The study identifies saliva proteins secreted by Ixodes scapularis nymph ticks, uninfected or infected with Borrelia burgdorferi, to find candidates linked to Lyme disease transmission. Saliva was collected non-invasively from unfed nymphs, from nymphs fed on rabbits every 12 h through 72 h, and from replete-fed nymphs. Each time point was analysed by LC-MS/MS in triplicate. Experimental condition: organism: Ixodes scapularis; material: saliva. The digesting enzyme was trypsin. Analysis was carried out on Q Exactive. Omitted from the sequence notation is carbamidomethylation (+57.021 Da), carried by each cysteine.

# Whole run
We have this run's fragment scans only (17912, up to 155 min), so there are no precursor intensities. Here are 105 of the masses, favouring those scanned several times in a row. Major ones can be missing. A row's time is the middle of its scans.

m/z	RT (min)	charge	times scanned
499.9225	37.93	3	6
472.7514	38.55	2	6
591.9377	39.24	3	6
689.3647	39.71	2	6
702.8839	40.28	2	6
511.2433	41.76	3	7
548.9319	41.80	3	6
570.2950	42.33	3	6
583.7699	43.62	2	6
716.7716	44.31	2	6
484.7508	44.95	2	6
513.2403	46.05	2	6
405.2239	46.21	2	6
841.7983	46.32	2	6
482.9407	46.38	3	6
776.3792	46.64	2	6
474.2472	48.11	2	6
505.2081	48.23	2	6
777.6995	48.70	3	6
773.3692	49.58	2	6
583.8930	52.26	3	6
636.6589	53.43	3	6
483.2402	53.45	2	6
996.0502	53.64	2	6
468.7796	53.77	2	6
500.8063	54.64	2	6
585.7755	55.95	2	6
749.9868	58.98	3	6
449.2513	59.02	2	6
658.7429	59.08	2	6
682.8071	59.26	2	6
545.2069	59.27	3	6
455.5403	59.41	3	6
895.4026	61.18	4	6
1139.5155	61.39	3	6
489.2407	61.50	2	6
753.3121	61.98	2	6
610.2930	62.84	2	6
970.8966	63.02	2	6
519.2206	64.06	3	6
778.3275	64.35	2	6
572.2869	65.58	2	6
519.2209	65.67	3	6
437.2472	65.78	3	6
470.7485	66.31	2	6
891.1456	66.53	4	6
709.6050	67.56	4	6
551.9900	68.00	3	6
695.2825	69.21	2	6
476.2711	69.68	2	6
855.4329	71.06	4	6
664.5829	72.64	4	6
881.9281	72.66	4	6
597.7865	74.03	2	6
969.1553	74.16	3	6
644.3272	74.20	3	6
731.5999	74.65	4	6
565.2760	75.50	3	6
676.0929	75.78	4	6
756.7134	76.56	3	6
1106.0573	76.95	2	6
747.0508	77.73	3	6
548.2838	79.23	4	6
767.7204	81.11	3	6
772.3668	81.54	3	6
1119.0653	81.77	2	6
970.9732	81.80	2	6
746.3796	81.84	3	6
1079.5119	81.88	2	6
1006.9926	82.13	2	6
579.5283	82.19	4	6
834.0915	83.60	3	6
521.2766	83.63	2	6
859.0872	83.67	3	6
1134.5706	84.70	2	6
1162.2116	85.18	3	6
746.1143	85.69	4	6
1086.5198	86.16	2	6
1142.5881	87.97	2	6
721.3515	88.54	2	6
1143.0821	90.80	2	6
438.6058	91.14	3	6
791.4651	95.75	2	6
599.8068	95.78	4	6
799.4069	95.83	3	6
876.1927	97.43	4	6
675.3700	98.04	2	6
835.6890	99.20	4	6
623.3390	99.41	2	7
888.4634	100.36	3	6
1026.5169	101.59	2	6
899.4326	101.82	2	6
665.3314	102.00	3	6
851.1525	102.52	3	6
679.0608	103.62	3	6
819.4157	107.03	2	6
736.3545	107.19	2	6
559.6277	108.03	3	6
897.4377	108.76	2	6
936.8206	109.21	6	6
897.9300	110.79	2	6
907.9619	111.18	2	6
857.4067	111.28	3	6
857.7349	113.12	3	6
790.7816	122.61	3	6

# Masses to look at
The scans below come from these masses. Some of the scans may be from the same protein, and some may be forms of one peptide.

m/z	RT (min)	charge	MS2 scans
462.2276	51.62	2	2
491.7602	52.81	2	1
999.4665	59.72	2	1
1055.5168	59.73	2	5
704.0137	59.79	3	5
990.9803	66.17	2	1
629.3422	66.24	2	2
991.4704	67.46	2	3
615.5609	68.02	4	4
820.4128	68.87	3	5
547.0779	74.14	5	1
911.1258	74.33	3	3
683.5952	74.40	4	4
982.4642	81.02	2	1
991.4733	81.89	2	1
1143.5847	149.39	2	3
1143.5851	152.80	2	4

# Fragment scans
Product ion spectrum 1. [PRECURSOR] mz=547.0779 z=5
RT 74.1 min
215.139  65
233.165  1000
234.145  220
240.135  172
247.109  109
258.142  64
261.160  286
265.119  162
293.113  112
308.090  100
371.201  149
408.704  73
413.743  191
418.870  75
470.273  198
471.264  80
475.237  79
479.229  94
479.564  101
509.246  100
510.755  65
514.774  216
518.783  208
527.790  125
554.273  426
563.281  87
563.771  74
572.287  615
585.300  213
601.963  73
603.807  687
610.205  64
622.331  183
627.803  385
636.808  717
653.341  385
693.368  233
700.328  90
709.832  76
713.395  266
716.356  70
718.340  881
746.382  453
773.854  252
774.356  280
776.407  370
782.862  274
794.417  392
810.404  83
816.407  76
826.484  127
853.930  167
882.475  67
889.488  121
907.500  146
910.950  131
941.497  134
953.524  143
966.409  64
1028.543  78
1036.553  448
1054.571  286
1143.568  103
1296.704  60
Candidates:
  FISGLNHLATLEYEDSDIKDVHSK (75%)
Peak labels: 215.14 -> int TL; 233.17 -> a2; 234.15 -> y2; 261.16 -> b2; 265.12 -> int EY-CO; 293.11 -> int EY; 371.20 -> y3; 413.74 -> y7²⁺; 470.27 -> y4; 479.23 -> y12³⁺; 479.56 -> y12³⁺ iso1; 514.77 -> y9²⁺; 518.78 -> b10-H2O²⁺; 527.79 -> b10²⁺; 563.28 -> y10-H2O²⁺; 563.77 -> y10-NH3²⁺; 572.29 -> y10²⁺; 585.30 -> y5; 627.80 -> y11-H2O²⁺; 636.81 -> y11²⁺; 709.83 -> y12-NH3²⁺; 713.40 -> y6; 716.36 -> b19³⁺; 718.34 -> y12²⁺; 773.85 -> y13-H2O²⁺; 774.36 -> y13-NH3²⁺; 782.86 -> y13²⁺; 826.48 -> y7; 941.50 -> y8; 953.52 -> b9; 1028.54 -> y9; 1036.55 -> b10-H2O; 1054.57 -> b10; 1143.57 -> y10; 1296.70 -> b12

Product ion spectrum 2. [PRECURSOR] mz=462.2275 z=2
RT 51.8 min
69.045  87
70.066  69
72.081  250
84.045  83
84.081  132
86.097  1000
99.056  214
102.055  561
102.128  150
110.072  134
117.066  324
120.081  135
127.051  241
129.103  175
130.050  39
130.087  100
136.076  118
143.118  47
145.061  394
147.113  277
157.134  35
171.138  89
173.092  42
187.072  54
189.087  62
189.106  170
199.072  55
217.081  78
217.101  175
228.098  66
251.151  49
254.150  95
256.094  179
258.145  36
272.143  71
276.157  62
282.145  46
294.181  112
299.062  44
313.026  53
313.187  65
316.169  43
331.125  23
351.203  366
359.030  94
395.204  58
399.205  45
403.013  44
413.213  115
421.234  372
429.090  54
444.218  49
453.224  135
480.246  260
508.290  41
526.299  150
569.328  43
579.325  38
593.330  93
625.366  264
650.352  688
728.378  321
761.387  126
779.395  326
Candidates:
  GSEGIEGFK (99%)
Peak labels: 84.05 -> immonium E-H2O; 84.08 -> immonium K-NH3; 86.10 -> immonium L/I; 102.06 -> immonium E; 117.07 -> a2; 120.08 -> immonium F; 127.05 -> b2-H2O; 129.10 -> y1-H2O; 130.09 -> y1-NH3; 145.06 -> b2; 147.11 -> y1; 187.07 -> int EG; 189.09 -> int SE-CO; 199.07 -> int SE-H2O; 217.08 -> int SE; 256.09 -> b3-H2O; 294.18 -> y2; 331.13 -> b4; 351.20 -> y3; 453.22 -> p-H2O²⁺; 480.25 -> y4; 593.33 -> y5; 650.35 -> y6; 761.39 -> y7-H2O; 779.40 -> y7

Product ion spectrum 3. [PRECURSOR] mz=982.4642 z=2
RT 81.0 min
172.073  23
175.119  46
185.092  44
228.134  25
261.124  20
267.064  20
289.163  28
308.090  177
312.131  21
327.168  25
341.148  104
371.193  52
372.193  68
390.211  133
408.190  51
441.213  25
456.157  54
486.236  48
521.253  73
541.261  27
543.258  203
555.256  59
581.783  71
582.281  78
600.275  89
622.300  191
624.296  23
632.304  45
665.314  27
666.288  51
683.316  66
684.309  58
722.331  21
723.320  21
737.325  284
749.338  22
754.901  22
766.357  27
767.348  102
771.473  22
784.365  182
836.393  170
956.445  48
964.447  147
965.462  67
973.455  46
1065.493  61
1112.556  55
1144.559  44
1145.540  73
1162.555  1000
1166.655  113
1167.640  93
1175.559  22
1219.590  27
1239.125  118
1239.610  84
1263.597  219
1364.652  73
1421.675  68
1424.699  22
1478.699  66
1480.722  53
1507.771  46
Candidates:
  (pyro)-QFLNGGTTPTQVDTMTNR (99%)
Peak labels: 172.07 -> int NG; 175.12 -> y1; 228.13 -> int LN; 289.16 -> y2; 327.17 -> int PTQ; 372.19 -> b3; 390.21 -> y3; 486.24 -> b4; 521.25 -> y4; 541.26 -> int PTQVD; 543.26 -> b5; 581.78 -> y10²⁺; 582.28 -> y10²⁺ iso1; 600.28 -> b6; 622.30 -> y5; 632.30 -> y11²⁺; 683.32 -> b7-H2O; 684.31 -> b7-NH3; 737.33 -> y6; 784.37 -> b8-H2O; 836.39 -> y7; 964.45 -> y8; 973.46 -> p-H2O²⁺; 1065.49 -> y9; 1145.54 -> y10-NH3; 1162.56 -> y10; 1263.60 -> y11; 1364.65 -> y12; 1421.68 -> y13; 1478.70 -> y14

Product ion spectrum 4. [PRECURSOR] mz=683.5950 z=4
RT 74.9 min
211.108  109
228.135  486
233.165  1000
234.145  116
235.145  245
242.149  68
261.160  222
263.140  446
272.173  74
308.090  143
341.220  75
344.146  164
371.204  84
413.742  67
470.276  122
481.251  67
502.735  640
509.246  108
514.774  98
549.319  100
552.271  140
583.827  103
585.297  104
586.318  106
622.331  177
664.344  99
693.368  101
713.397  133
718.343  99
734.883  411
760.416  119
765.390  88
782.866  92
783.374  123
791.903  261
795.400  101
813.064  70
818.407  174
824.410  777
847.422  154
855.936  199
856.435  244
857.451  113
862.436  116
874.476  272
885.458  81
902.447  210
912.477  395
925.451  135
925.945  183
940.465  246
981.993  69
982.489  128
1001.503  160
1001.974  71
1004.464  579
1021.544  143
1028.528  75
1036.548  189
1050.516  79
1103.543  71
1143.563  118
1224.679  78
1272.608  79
Candidates:
  FISGLNHLATLEYEDSDIKDVHSK (75%)
Peak labels: 233.17 -> a2; 234.15 -> y2; 261.16 -> b2; 371.20 -> y3; 413.74 -> y7²⁺; 470.28 -> y4; 514.77 -> y9²⁺; 585.30 -> y5; 713.40 -> y6; 718.34 -> y12²⁺; 782.87 -> y13²⁺; 783.37 -> y13²⁺ iso1; 795.40 -> y21³⁺; 824.41 -> y22³⁺; 862.44 -> b23³⁺; 925.45 -> y16²⁺; 925.95 -> y16²⁺ iso1; 981.99 -> y17²⁺; 982.49 -> y17²⁺ iso1; 1028.53 -> y9; 1036.55 -> b10-H2O; 1050.52 -> y18²⁺; 1143.56 -> y10; 1272.61 -> y11

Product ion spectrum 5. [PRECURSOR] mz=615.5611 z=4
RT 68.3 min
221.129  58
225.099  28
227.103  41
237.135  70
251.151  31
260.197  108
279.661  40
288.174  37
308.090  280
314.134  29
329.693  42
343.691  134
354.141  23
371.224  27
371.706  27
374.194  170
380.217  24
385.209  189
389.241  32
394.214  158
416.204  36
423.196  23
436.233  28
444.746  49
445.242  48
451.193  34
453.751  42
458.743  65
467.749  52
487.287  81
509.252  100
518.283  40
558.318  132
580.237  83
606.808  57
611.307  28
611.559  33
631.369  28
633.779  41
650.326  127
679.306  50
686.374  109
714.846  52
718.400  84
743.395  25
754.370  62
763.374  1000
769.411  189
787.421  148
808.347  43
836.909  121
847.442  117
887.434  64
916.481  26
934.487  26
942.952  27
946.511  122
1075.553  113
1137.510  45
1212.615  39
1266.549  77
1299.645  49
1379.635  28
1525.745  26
Candidates:
  VHHIAQTFPESHEVESLEELK (75%)
Peak labels: 225.10 -> int SH; 227.10 -> int PE; 237.14 -> b2; 251.15 -> int HI; 260.20 -> y2; 279.66 -> b5²⁺; 314.13 -> int PES; 343.69 -> b6²⁺; 354.14 -> int ESH; 374.19 -> b3; 385.21 -> b7-H2O²⁺; 389.24 -> y3; 394.21 -> b7²⁺; 451.19 -> int PESH; 458.74 -> b8-H2O²⁺; 467.75 -> b8²⁺; 509.25 -> y13³⁺; 518.28 -> y4; 558.32 -> b5; 580.24 -> int PESHE; 606.81 -> y10²⁺; 611.31 -> p-NH3⁴⁺; 611.56 -> p-NH3⁴⁺ iso1; 631.37 -> y5; 650.33 -> y11²⁺; 679.31 -> int PESHEV; 686.37 -> b6; 714.85 -> y12²⁺; 718.40 -> y6; 754.37 -> y13-H2O²⁺; 763.37 -> y13²⁺; 769.41 -> b7-H2O; 787.42 -> b7; 836.91 -> y14²⁺; 847.44 -> y7; 887.43 -> y15²⁺; 916.48 -> b8-H2O; 934.49 -> b8; 942.95 -> y16-NH3²⁺; 946.51 -> y8; 1075.55 -> y9; 1212.62 -> y10; 1299.65 -> y11; 1525.75 -> y13

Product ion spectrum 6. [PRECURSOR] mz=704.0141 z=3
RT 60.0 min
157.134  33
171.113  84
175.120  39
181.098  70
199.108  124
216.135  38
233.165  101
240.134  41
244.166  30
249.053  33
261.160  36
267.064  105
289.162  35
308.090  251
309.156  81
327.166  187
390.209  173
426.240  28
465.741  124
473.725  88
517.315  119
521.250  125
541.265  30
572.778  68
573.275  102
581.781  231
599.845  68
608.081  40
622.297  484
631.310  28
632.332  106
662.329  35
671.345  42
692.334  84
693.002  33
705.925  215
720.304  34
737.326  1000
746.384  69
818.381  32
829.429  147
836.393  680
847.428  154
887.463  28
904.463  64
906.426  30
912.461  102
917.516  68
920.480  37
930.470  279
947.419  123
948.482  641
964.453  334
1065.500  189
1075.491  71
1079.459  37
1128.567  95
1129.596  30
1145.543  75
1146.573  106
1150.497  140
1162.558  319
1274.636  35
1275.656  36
Against scan 3, this peptide measures about 146.11 Da heavier. Shared peaks include that scan's y4, y5, y6, y7, y8, y9, y10 and y10²⁺. Shifted by that mass: that scan's b6 to 746.38 (b7 here).
Candidates:
  KQFLN(deam)GGTTPTQVDTMTNR (98%)
Peak labels: 171.11 -> int TP-CO; 175.12 -> y1; 181.10 -> int TP-H2O; 199.11 -> int TP; 233.17 -> int FL-CO; 240.13 -> b2-NH3; 261.16 -> int FL; 289.16 -> y2; 309.16 -> int PTQ-H2O; 327.17 -> int PTQ; 390.21 -> y3; 465.74 -> b9-H2O²⁺; 473.73 -> y8-H2O²⁺; 517.32 -> b4; 521.25 -> y4; 541.27 -> int PTQVD; 572.78 -> y10-H2O²⁺; 581.78 -> y10²⁺; 622.30 -> y5; 671.35 -> b6-H2O; 720.30 -> y6-NH3; 737.33 -> y6; 746.38 -> b7; 818.38 -> y7-H2O; 829.43 -> b8-H2O; 836.39 -> y7; 847.43 -> b8; 920.48 -> a9; 930.47 -> b9-H2O; 947.42 -> y8-NH3; 948.48 -> b9; 964.45 -> y8; 1065.50 -> y9; 1128.57 -> b11-H2O; 1146.57 -> b11; 1162.56 -> y10; 1274.64 -> b12

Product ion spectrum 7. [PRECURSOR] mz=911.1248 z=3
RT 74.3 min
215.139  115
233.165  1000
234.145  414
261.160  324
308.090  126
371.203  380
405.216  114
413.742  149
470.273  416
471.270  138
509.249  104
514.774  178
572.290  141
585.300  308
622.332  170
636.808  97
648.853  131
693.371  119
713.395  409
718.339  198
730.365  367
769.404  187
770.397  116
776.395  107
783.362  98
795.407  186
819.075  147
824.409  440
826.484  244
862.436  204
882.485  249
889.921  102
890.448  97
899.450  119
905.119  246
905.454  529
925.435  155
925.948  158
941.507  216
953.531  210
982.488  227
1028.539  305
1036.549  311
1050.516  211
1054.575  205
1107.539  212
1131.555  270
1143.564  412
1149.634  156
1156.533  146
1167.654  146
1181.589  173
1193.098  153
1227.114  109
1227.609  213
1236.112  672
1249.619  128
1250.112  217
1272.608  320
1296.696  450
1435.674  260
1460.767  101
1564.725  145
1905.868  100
Candidates:
  FISGLNHLATLEYEDSDIKDVHSK (75%)
Peak labels: 215.14 -> int TL; 233.17 -> a2; 234.15 -> y2; 261.16 -> b2; 371.20 -> y3; 405.22 -> b4; 413.74 -> y7²⁺; 470.27 -> y4; 514.77 -> y9²⁺; 572.29 -> y10²⁺; 585.30 -> y5; 636.81 -> y11²⁺; 648.85 -> b12²⁺; 713.40 -> y6; 718.34 -> y12²⁺; 769.40 -> b7; 824.41 -> y22³⁺; 826.48 -> y7; 882.49 -> b8; 889.92 -> y15²⁺; 905.12 -> p-H2O³⁺; 905.45 -> p-NH3³⁺; 925.44 -> y16²⁺; 941.51 -> y8; 953.53 -> b9; 1028.54 -> y9; 1036.55 -> b10-H2O; 1050.52 -> y18²⁺; 1054.58 -> b10; 1107.54 -> y19²⁺; 1131.56 -> b20²⁺; 1143.56 -> y10; 1149.63 -> b11-H2O; 1167.65 -> b11; 1227.11 -> y22-H2O²⁺; 1227.61 -> y22-NH3²⁺; 1236.11 -> y22²⁺; 1249.62 -> b22²⁺; 1250.11 -> b22²⁺ iso1; 1272.61 -> y11; 1296.70 -> b12; 1435.67 -> y12; 1564.73 -> y13; 1905.87 -> b17

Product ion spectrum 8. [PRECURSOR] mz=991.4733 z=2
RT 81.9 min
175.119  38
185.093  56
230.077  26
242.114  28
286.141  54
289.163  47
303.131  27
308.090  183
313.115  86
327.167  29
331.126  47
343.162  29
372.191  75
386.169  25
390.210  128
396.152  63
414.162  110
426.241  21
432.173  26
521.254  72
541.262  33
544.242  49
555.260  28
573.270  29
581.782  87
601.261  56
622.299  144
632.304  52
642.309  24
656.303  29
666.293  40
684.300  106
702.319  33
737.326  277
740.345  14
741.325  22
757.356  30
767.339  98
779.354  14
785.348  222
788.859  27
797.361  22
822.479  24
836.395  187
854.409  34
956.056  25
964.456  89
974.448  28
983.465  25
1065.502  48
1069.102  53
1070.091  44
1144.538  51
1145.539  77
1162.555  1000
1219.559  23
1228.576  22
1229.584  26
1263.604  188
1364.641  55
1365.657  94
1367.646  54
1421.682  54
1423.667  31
Against scan 6, this peptide measures about 128.09 Da lighter. Shared peaks include scan 6's y4, y5, y6, y7, y8, y9, y10 and y10²⁺.
Candidates:
  QFLN(deam)GGTTPTQVDTMTNR (90%)
Peak labels: 175.12 -> y1; 230.08 -> int N(deam)GG; 286.14 -> int LN(deam)G; 289.16 -> y2; 327.17 -> int PTQ; 331.13 -> int N(deam)GGT; 343.16 -> int QVD; 372.19 -> b3-NH3; 390.21 -> y3; 521.25 -> y4; 541.26 -> int PTQVD; 544.24 -> b5-NH3; 573.27 -> y10-NH3²⁺; 581.78 -> y10²⁺; 601.26 -> b6-NH3; 622.30 -> y5; 632.30 -> y11²⁺; 642.31 -> int PTQVDT; 737.33 -> y6; 797.36 -> y15²⁺; 836.40 -> y7; 964.46 -> y8; 1065.50 -> y9; 1144.54 -> y10-H2O; 1162.56 -> y10; 1228.58 -> b12-NH3; 1229.58 -> b12-NH3 iso1; 1263.60 -> y11; 1364.64 -> y12; 1421.68 -> y13

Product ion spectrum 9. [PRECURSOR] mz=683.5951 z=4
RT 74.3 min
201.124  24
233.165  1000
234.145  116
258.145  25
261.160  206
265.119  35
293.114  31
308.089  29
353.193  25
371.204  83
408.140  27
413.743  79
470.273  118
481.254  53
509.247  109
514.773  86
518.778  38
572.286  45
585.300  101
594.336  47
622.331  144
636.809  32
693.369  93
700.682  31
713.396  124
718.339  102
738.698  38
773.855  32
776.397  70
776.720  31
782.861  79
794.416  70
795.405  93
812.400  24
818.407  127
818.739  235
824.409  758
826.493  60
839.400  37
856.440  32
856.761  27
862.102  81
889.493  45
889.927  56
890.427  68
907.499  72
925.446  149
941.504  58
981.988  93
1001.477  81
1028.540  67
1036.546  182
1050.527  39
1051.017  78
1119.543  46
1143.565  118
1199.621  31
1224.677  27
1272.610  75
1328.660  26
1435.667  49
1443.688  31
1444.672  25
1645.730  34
Candidates:
  FISGLNHLATLEYEDSDIKDVHSK (75%)
Peak labels: 201.12 -> int IS; 233.17 -> a2; 234.15 -> y2; 258.15 -> int ISG; 261.16 -> b2; 265.12 -> int EY-CO; 293.11 -> int EY; 353.19 -> y3-H2O; 371.20 -> y3; 408.14 -> int YED; 413.74 -> y7²⁺; 470.27 -> y4; 514.77 -> y9²⁺; 518.78 -> b10-H2O²⁺; 572.29 -> y10²⁺; 585.30 -> y5; 636.81 -> y11²⁺; 700.68 -> y18³⁺; 713.40 -> y6; 718.34 -> y12²⁺; 738.70 -> y19³⁺; 773.86 -> y13-H2O²⁺; 776.40 -> y20³⁺; 782.86 -> y13²⁺; 795.41 -> y21³⁺; 824.41 -> y22³⁺; 839.40 -> y14²⁺; 862.10 -> y23³⁺; 889.93 -> y15²⁺; 890.43 -> y15²⁺ iso1; 925.45 -> y16²⁺; 941.50 -> y8; 981.99 -> y17²⁺; 1001.48 -> b18-NH3²⁺; 1028.54 -> y9; 1143.57 -> y10; 1272.61 -> y11; 1435.67 -> y12

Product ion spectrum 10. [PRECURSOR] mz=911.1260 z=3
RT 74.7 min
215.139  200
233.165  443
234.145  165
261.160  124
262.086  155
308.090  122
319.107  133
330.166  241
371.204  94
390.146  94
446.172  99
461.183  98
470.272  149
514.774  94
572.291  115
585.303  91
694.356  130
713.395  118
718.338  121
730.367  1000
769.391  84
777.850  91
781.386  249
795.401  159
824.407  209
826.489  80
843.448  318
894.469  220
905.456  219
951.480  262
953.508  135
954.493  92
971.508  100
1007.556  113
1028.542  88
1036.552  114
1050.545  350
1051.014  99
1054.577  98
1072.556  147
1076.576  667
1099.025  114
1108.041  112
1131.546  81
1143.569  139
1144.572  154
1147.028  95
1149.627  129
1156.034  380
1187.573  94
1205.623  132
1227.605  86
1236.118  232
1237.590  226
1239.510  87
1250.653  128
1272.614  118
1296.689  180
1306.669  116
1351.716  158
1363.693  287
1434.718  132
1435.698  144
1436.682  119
Candidates:
  FISGLNHLATLEYEDSDIKDVHSK (75%)
Peak labels: 233.17 -> a2; 234.15 -> y2; 261.16 -> b2; 371.20 -> y3; 470.27 -> y4; 514.77 -> y9²⁺; 572.29 -> y10²⁺; 585.30 -> y5; 713.40 -> y6; 718.34 -> y12²⁺; 769.39 -> b7; 795.40 -> y21³⁺; 824.41 -> y22³⁺; 826.49 -> y7; 905.46 -> p-NH3³⁺; 953.51 -> b9; 1028.54 -> y9; 1036.55 -> b10-H2O; 1054.58 -> b10; 1099.03 -> y19-NH3²⁺; 1131.55 -> b20²⁺; 1143.57 -> y10; 1144.57 -> y10 iso1; 1149.63 -> b11-H2O; 1227.61 -> y22-NH3²⁺; 1236.12 -> y22²⁺; 1272.61 -> y11; 1296.69 -> b12; 1435.70 -> y12

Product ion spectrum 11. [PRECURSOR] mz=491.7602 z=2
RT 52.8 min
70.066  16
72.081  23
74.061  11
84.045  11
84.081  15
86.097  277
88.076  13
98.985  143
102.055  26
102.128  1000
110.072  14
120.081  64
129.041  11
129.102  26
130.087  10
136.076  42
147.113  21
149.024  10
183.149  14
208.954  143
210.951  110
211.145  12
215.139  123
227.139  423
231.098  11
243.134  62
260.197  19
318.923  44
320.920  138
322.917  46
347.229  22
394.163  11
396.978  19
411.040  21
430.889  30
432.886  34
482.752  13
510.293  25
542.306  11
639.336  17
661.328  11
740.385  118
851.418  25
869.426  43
Candidates:
  LETEYSLK (99%)
Peak labels: 74.06 -> immonium T; 84.05 -> immonium E-H2O; 84.08 -> immonium K-NH3; 86.10 -> immonium L/I; 102.06 -> immonium E; 129.10 -> y1-H2O; 130.09 -> y1-NH3; 136.08 -> immonium Y; 147.11 -> y1; 215.14 -> a2; 243.13 -> b2; 260.20 -> y2; 347.23 -> y3; 394.16 -> int TEY; 482.75 -> p-H2O²⁺; 510.29 -> y4; 639.34 -> y5; 740.39 -> y6; 851.42 -> y7-H2O; 869.43 -> y7

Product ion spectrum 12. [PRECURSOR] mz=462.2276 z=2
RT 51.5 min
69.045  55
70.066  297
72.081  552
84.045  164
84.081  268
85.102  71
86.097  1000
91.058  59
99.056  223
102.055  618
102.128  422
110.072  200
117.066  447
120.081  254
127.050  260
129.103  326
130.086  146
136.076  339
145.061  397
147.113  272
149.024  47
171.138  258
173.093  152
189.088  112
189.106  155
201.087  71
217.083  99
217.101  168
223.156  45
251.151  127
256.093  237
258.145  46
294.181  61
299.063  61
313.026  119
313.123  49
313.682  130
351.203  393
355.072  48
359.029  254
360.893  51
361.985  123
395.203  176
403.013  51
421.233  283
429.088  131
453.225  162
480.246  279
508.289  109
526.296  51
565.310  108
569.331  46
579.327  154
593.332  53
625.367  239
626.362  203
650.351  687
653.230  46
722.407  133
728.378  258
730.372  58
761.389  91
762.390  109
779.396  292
Same precursor as scan 2 and at about the same time. Recurring here: scan 2's b2, y1, y2, y3, y4, y5, y6 and y7.
Candidates:
  GSEGIEGFK (99%)
Peak labels: 84.05 -> immonium E-H2O; 84.08 -> immonium K-NH3; 86.10 -> immonium L/I; 102.06 -> immonium E; 117.07 -> a2; 120.08 -> immonium F; 127.05 -> b2-H2O; 129.10 -> y1-H2O; 130.09 -> y1-NH3; 145.06 -> b2; 147.11 -> y1; 256.09 -> b3-H2O; 294.18 -> y2; 351.20 -> y3; 453.23 -> p-H2O²⁺; 480.25 -> y4; 593.33 -> y5; 650.35 -> y6; 761.39 -> y7-H2O; 779.40 -> y7

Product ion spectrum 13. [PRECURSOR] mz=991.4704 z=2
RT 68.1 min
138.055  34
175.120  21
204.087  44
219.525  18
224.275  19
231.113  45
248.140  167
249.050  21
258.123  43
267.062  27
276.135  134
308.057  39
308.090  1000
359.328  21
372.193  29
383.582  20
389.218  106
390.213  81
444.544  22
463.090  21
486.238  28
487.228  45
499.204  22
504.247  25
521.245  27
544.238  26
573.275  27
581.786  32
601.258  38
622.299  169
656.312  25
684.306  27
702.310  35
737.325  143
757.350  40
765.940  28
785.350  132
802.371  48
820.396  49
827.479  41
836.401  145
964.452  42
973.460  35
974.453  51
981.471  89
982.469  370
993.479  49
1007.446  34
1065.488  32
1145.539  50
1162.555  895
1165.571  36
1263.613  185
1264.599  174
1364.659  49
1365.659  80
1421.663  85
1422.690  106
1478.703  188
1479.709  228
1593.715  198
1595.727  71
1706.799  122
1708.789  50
Same precursor as scan 8, but 14 min earlier. Recurring here: that scan's y7, y8, y9, y10, y10²⁺, y11, y12 and y13.
Candidates:
  QFLN(deam)GGTTPTQVDTMTNR (99%)
Peak labels: 175.12 -> y1; 248.14 -> a2; 258.12 -> b2-H2O; 276.14 -> b2; 372.19 -> b3-NH3; 389.22 -> b3; 390.21 -> y3; 486.24 -> b4-H2O; 487.23 -> b4-NH3; 504.25 -> b4; 521.25 -> y4; 544.24 -> b5-NH3; 573.28 -> y10-NH3²⁺; 581.79 -> y10²⁺; 601.26 -> b6-NH3; 622.30 -> y5; 702.31 -> b7-NH3; 737.33 -> y6; 802.37 -> b8-H2O; 820.40 -> b8; 836.40 -> y7; 964.45 -> y8; 982.47 -> p-H2O²⁺; 1065.49 -> y9; 1145.54 -> y10-NH3; 1162.56 -> y10; 1263.61 -> y11; 1364.66 -> y12; 1365.66 -> y12 iso1; 1421.66 -> y13; 1478.70 -> y14; 1479.71 -> y14 iso1; 1593.72 -> y15; 1706.80 -> y16

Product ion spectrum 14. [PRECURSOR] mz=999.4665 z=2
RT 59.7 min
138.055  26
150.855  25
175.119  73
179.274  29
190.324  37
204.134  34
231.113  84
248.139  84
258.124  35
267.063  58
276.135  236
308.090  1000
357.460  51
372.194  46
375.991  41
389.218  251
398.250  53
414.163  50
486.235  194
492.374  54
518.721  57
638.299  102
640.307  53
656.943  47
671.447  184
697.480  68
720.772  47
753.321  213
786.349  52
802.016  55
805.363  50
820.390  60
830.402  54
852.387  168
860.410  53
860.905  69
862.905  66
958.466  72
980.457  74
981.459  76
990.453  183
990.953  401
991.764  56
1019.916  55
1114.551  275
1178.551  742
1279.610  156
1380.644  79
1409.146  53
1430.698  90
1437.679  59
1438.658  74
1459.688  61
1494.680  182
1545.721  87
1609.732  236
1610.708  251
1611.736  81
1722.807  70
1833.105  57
Compared with scan 8, the neutral mass is about 15.99 Da heavier. Shared peaks include scan 8's y1. Shifted by that mass: scan 8's y5 to 638.30, y6 to 753.32, y7 to 852.39, y8 to 980.46, y10 to 1178.55.
Candidates:
  QFLN(deam)GGTTPTQVDTM(ox)TNR (98%)
Peak labels: 175.12 -> y1; 248.14 -> a2; 258.12 -> b2-H2O; 276.14 -> b2; 372.19 -> b3-NH3; 389.22 -> b3; 486.24 -> b4-H2O; 638.30 -> y5; 640.31 -> y11²⁺; 753.32 -> y6; 805.36 -> y15²⁺; 820.39 -> b8; 852.39 -> y7; 980.46 -> y8; 981.46 -> y8 iso1; 990.45 -> p-H2O²⁺; 990.95 -> p-NH3²⁺; 1114.55 -> y10-CH4SO; 1178.55 -> y10; 1279.61 -> y11; 1380.64 -> y12; 1430.70 -> y14-CH4SO; 1437.68 -> y13; 1494.68 -> y14; 1545.72 -> y15-CH4SO; 1609.73 -> y15; 1722.81 -> y16

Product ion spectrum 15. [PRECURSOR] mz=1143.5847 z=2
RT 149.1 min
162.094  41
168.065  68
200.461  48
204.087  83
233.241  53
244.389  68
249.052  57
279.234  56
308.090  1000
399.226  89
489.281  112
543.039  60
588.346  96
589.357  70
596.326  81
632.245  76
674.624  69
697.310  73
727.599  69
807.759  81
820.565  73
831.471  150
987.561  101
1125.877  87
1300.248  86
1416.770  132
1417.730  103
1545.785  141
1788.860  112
Candidates:
  AVVEVNEEGTEAAGVSGVVVNTR (90%)
Peak labels: 399.23 -> b4; 489.28 -> y4; 588.35 -> y5; 831.47 -> y8; 987.56 -> y10; 1416.77 -> y15; 1545.79 -> y16; 1788.86 -> y18

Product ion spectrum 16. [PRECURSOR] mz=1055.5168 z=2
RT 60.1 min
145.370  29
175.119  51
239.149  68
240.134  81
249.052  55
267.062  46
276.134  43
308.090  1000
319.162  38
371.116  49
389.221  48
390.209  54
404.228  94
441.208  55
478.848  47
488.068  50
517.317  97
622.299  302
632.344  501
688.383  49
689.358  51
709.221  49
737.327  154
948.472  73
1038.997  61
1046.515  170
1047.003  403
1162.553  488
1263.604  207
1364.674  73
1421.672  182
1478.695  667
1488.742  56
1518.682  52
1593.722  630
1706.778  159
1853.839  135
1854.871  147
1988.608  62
Same neutral mass as scan 6, at another charge and at about the same time. The peaks in common include scan 6's b4, b9, y1, y3, y5, y6 and y10.
Candidates:
  KQFLN(deam)GGTTPTQVDTMTNR (99%)
Peak labels: 175.12 -> y1; 239.15 -> b2-H2O; 240.13 -> b2-NH3; 276.13 -> int QF; 389.22 -> int QFL; 390.21 -> y3; 404.23 -> b3; 517.32 -> b4; 622.30 -> y5; 632.34 -> b5; 689.36 -> b6; 737.33 -> y6; 948.47 -> b9; 1046.52 -> p-H2O²⁺; 1047.00 -> p-NH3²⁺; 1162.55 -> y10; 1263.60 -> y11; 1364.67 -> y12; 1421.67 -> y13; 1478.70 -> y14; 1488.74 -> b14; 1593.72 -> y15; 1706.78 -> y16; 1853.84 -> y17

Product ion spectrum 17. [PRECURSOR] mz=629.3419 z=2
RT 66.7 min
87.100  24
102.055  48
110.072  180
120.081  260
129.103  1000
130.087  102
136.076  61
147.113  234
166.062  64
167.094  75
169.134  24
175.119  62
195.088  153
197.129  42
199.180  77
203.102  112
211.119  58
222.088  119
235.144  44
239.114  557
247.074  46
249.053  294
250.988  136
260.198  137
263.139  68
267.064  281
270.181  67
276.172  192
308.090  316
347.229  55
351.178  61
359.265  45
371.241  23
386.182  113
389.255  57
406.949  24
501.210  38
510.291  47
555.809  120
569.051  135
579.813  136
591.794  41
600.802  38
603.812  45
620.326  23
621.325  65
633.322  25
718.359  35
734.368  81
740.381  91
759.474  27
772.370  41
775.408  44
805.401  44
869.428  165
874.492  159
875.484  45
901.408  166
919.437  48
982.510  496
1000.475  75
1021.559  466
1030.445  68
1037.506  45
Compared with scan 11, the neutral mass is about 275.16 Da heavier. The peaks in common include that scan's y1, y2, y3, y4, y6 and y7.
Candidates:
  FKLETEYSLK (99%)
Peak labels: 102.06 -> immonium E; 120.08 -> immonium F; 129.10 -> y1-H2O; 130.09 -> y1-NH3; 136.08 -> immonium Y; 147.11 -> y1; 260.20 -> y2; 276.17 -> b2; 347.23 -> y3; 371.24 -> b3-H2O; 389.26 -> b3; 510.29 -> y4; 555.81 -> y9²⁺; 621.33 -> y5-H2O; 740.38 -> y6; 869.43 -> y7; 982.51 -> y8
Likely co-fragmented peptide: THFDTVAEVLK, 2+, precursor 630.34. Ions: 239.11 -> b2; 359.27 -> y3; 386.18 -> b3; 501.21 -> b4; 874.49 -> y8; 901.41 -> b8; 1000.48 -> b9; 1021.56 -> y9

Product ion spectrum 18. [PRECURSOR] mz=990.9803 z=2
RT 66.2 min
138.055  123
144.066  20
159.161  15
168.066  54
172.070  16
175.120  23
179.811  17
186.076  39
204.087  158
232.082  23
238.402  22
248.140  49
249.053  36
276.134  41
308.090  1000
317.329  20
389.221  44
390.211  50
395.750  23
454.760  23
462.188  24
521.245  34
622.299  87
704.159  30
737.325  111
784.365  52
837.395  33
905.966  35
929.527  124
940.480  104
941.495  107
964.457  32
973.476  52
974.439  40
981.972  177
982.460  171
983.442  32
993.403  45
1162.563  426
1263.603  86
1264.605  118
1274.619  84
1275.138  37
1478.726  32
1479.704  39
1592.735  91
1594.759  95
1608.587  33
Against scan 13, the neutral mass is about 0.98 Da lighter. The peaks in common include that scan's y1, y3, y4, y5, y6, y8, y10 and y11. Shifted by that mass: that scan's y15 to 1592.74.
Candidates:
  QFLNGGTTPTQVDTMTNR (99%)
Peak labels: 175.12 -> y1; 248.14 -> a2; 276.13 -> b2; 389.22 -> b3; 390.21 -> y3; 521.25 -> y4; 622.30 -> y5; 737.33 -> y6; 964.46 -> y8; 981.97 -> p-H2O²⁺; 982.46 -> p-NH3²⁺; 1162.56 -> y10; 1263.60 -> y11; 1264.61 -> y11 iso1; 1592.74 -> y15

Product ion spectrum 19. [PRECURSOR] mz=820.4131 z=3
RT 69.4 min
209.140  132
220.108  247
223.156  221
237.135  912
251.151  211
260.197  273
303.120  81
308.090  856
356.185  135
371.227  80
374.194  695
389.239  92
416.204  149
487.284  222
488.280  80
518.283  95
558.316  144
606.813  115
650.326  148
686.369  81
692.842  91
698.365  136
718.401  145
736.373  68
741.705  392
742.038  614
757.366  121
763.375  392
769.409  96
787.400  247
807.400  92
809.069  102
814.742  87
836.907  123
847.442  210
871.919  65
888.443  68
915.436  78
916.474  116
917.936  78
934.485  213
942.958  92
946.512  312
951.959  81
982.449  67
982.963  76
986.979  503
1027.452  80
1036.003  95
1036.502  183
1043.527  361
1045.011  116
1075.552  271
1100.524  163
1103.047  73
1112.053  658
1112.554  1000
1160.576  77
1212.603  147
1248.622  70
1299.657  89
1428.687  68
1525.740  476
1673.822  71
Candidates:
  VHHIAQTFPESHEVESLEELK (75%)
Peak labels: 209.14 -> a2; 223.16 -> int HI-CO; 237.14 -> b2; 251.15 -> int HI; 260.20 -> y2; 356.19 -> b3-H2O; 371.23 -> y3-H2O; 374.19 -> b3; 389.24 -> y3; 487.28 -> b4; 518.28 -> y4; 558.32 -> b5; 606.81 -> y10²⁺; 650.33 -> y11²⁺; 686.37 -> b6; 692.84 -> b12²⁺; 718.40 -> y6; 741.71 -> y19³⁺; 742.04 -> y19³⁺ iso1; 757.37 -> b13²⁺; 763.38 -> y13²⁺; 769.41 -> b7-H2O; 814.74 -> p-NH3³⁺; 836.91 -> y14²⁺; 847.44 -> y7; 916.47 -> b8-H2O; 934.49 -> b8; 942.96 -> y16-NH3²⁺; 946.51 -> y8; 986.98 -> y17²⁺; 1036.00 -> b18²⁺; 1036.50 -> b18²⁺ iso1; 1043.53 -> y18²⁺; 1075.55 -> y9; 1100.52 -> b19²⁺; 1103.05 -> y19-H2O²⁺; 1112.05 -> y19²⁺; 1112.55 -> y19²⁺ iso1; 1160.58 -> b10; 1212.60 -> y10; 1299.66 -> y11; 1428.69 -> y12; 1525.74 -> y13

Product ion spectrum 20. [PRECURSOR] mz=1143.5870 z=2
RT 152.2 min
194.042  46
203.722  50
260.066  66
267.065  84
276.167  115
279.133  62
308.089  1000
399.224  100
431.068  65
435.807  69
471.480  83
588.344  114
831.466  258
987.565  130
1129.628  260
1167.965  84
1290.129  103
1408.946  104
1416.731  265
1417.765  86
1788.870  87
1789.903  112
Same precursor as scan 15, but 3 min later. Recurring here: that scan's b4, y5, y8, y10 and y18.
Candidates:
  AVVEVNEEGTEAAGVSGVVVNTR (90%)
Peak labels: 276.17 -> y2; 399.22 -> b4; 588.34 -> y5; 831.47 -> y8; 987.57 -> y10; 1129.63 -> y12; 1416.73 -> y15; 1788.87 -> y18

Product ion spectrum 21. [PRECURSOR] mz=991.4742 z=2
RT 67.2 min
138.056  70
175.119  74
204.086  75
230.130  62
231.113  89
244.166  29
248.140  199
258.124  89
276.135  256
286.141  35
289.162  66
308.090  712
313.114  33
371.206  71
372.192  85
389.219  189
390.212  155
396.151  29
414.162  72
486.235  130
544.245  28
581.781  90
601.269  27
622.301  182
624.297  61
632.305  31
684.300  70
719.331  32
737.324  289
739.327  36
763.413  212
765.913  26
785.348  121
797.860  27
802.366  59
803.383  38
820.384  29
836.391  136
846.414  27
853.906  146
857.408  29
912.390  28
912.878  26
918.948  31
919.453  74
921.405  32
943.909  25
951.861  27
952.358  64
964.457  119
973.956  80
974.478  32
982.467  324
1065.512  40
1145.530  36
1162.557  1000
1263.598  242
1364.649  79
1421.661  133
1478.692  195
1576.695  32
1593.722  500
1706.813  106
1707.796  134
The same precursor as scan 8, but 15 min earlier. Shared peaks include scan 8's y8, y9, y10, y10²⁺, y11, y11²⁺, y12 and y13.
Candidates:
  QFLN(deam)GGTTPTQVDTMTNR (90%)
Peak labels: 175.12 -> y1; 248.14 -> a2; 258.12 -> b2-H2O; 276.14 -> b2; 286.14 -> int LN(deam)G; 289.16 -> y2; 371.21 -> b3-H2O; 372.19 -> b3-NH3; 389.22 -> b3; 390.21 -> y3; 486.24 -> b4-H2O; 544.25 -> b5-NH3; 581.78 -> y10²⁺; 601.27 -> b6-NH3; 622.30 -> y5; 632.31 -> y11²⁺; 719.33 -> b7; 737.32 -> y6; 802.37 -> b8-H2O; 820.38 -> b8; 836.39 -> y7; 853.91 -> y16²⁺; 964.46 -> y8; 982.47 -> p-H2O²⁺; 1065.51 -> y9; 1145.53 -> y10-NH3; 1162.56 -> y10; 1263.60 -> y11; 1364.65 -> y12; 1421.66 -> y13; 1478.69 -> y14; 1576.70 -> y15-NH3; 1593.72 -> y15; 1706.81 -> y16

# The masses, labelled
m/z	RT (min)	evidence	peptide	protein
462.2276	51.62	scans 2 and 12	GSEGIEGFK	Putative serine proteinase inhibitor (A0A4D5S348)
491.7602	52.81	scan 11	LETEYSLK	Putative serine proteinase inhibitor (A0A4D5S348)
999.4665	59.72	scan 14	QFLN(deam)GGTTPTQVDTM(ox)TNR	Putative serine proteinase inhibitor (A0A4D5S348)
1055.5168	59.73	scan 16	KQFLN(deam)GGTTPTQVDTMTNR	Putative serine proteinase inhibitor (A0A4D5S348)
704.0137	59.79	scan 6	KQFLN(deam)GGTTPTQVDTMTNR	Putative serine proteinase inhibitor (A0A4D5S348)
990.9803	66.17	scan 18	QFLNGGTTPTQVDTMTNR	Putative serine proteinase inhibitor (A0A4D5S348)
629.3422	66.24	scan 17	FKLETEYSLK	Putative serine proteinase inhibitor (A0A4D5S348)
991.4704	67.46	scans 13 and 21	QFLN(deam)GGTTPTQVDTMTNR	Putative serine proteinase inhibitor (A0A4D5S348)
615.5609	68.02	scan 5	VHHIAQTFPESHEVESLEELK (uncertain)	-
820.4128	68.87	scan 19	VHHIAQTFPESHEVESLEELK (uncertain)	-
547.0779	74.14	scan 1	FISGLNHLATLEYEDSDIKDVHSK (uncertain)	-
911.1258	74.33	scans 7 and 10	FISGLNHLATLEYEDSDIKDVHSK (uncertain)	-
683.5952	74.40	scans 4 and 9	FISGLNHLATLEYEDSDIKDVHSK (uncertain)	-
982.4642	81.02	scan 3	(pyro)-QFLNGGTTPTQVDTMTNR	Putative serine proteinase inhibitor (A0A4D5S348)
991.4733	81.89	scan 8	QFLN(deam)GGTTPTQVDTMTNR	Putative serine proteinase inhibitor (A0A4D5S348)
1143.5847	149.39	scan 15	AVVEVNEEGTEAAGVSGVVVNTR	Putative serine proteinase inhibitor (A0A4D5S348)
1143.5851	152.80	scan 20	AVVEVNEEGTEAAGVSGVVVNTR	Putative serine proteinase inhibitor (A0A4D5S348)

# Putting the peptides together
- Scans 2, 3, 6, 8, 11, 12, 13, 14, 15, 16, 17, 18, 20 and 21: 6 peptides of Putative serine proteinase inhibitor (A0A4D5S348). These scans cover residues 212-230, 264-272, 299-308 and 344-366 of its 407 residues.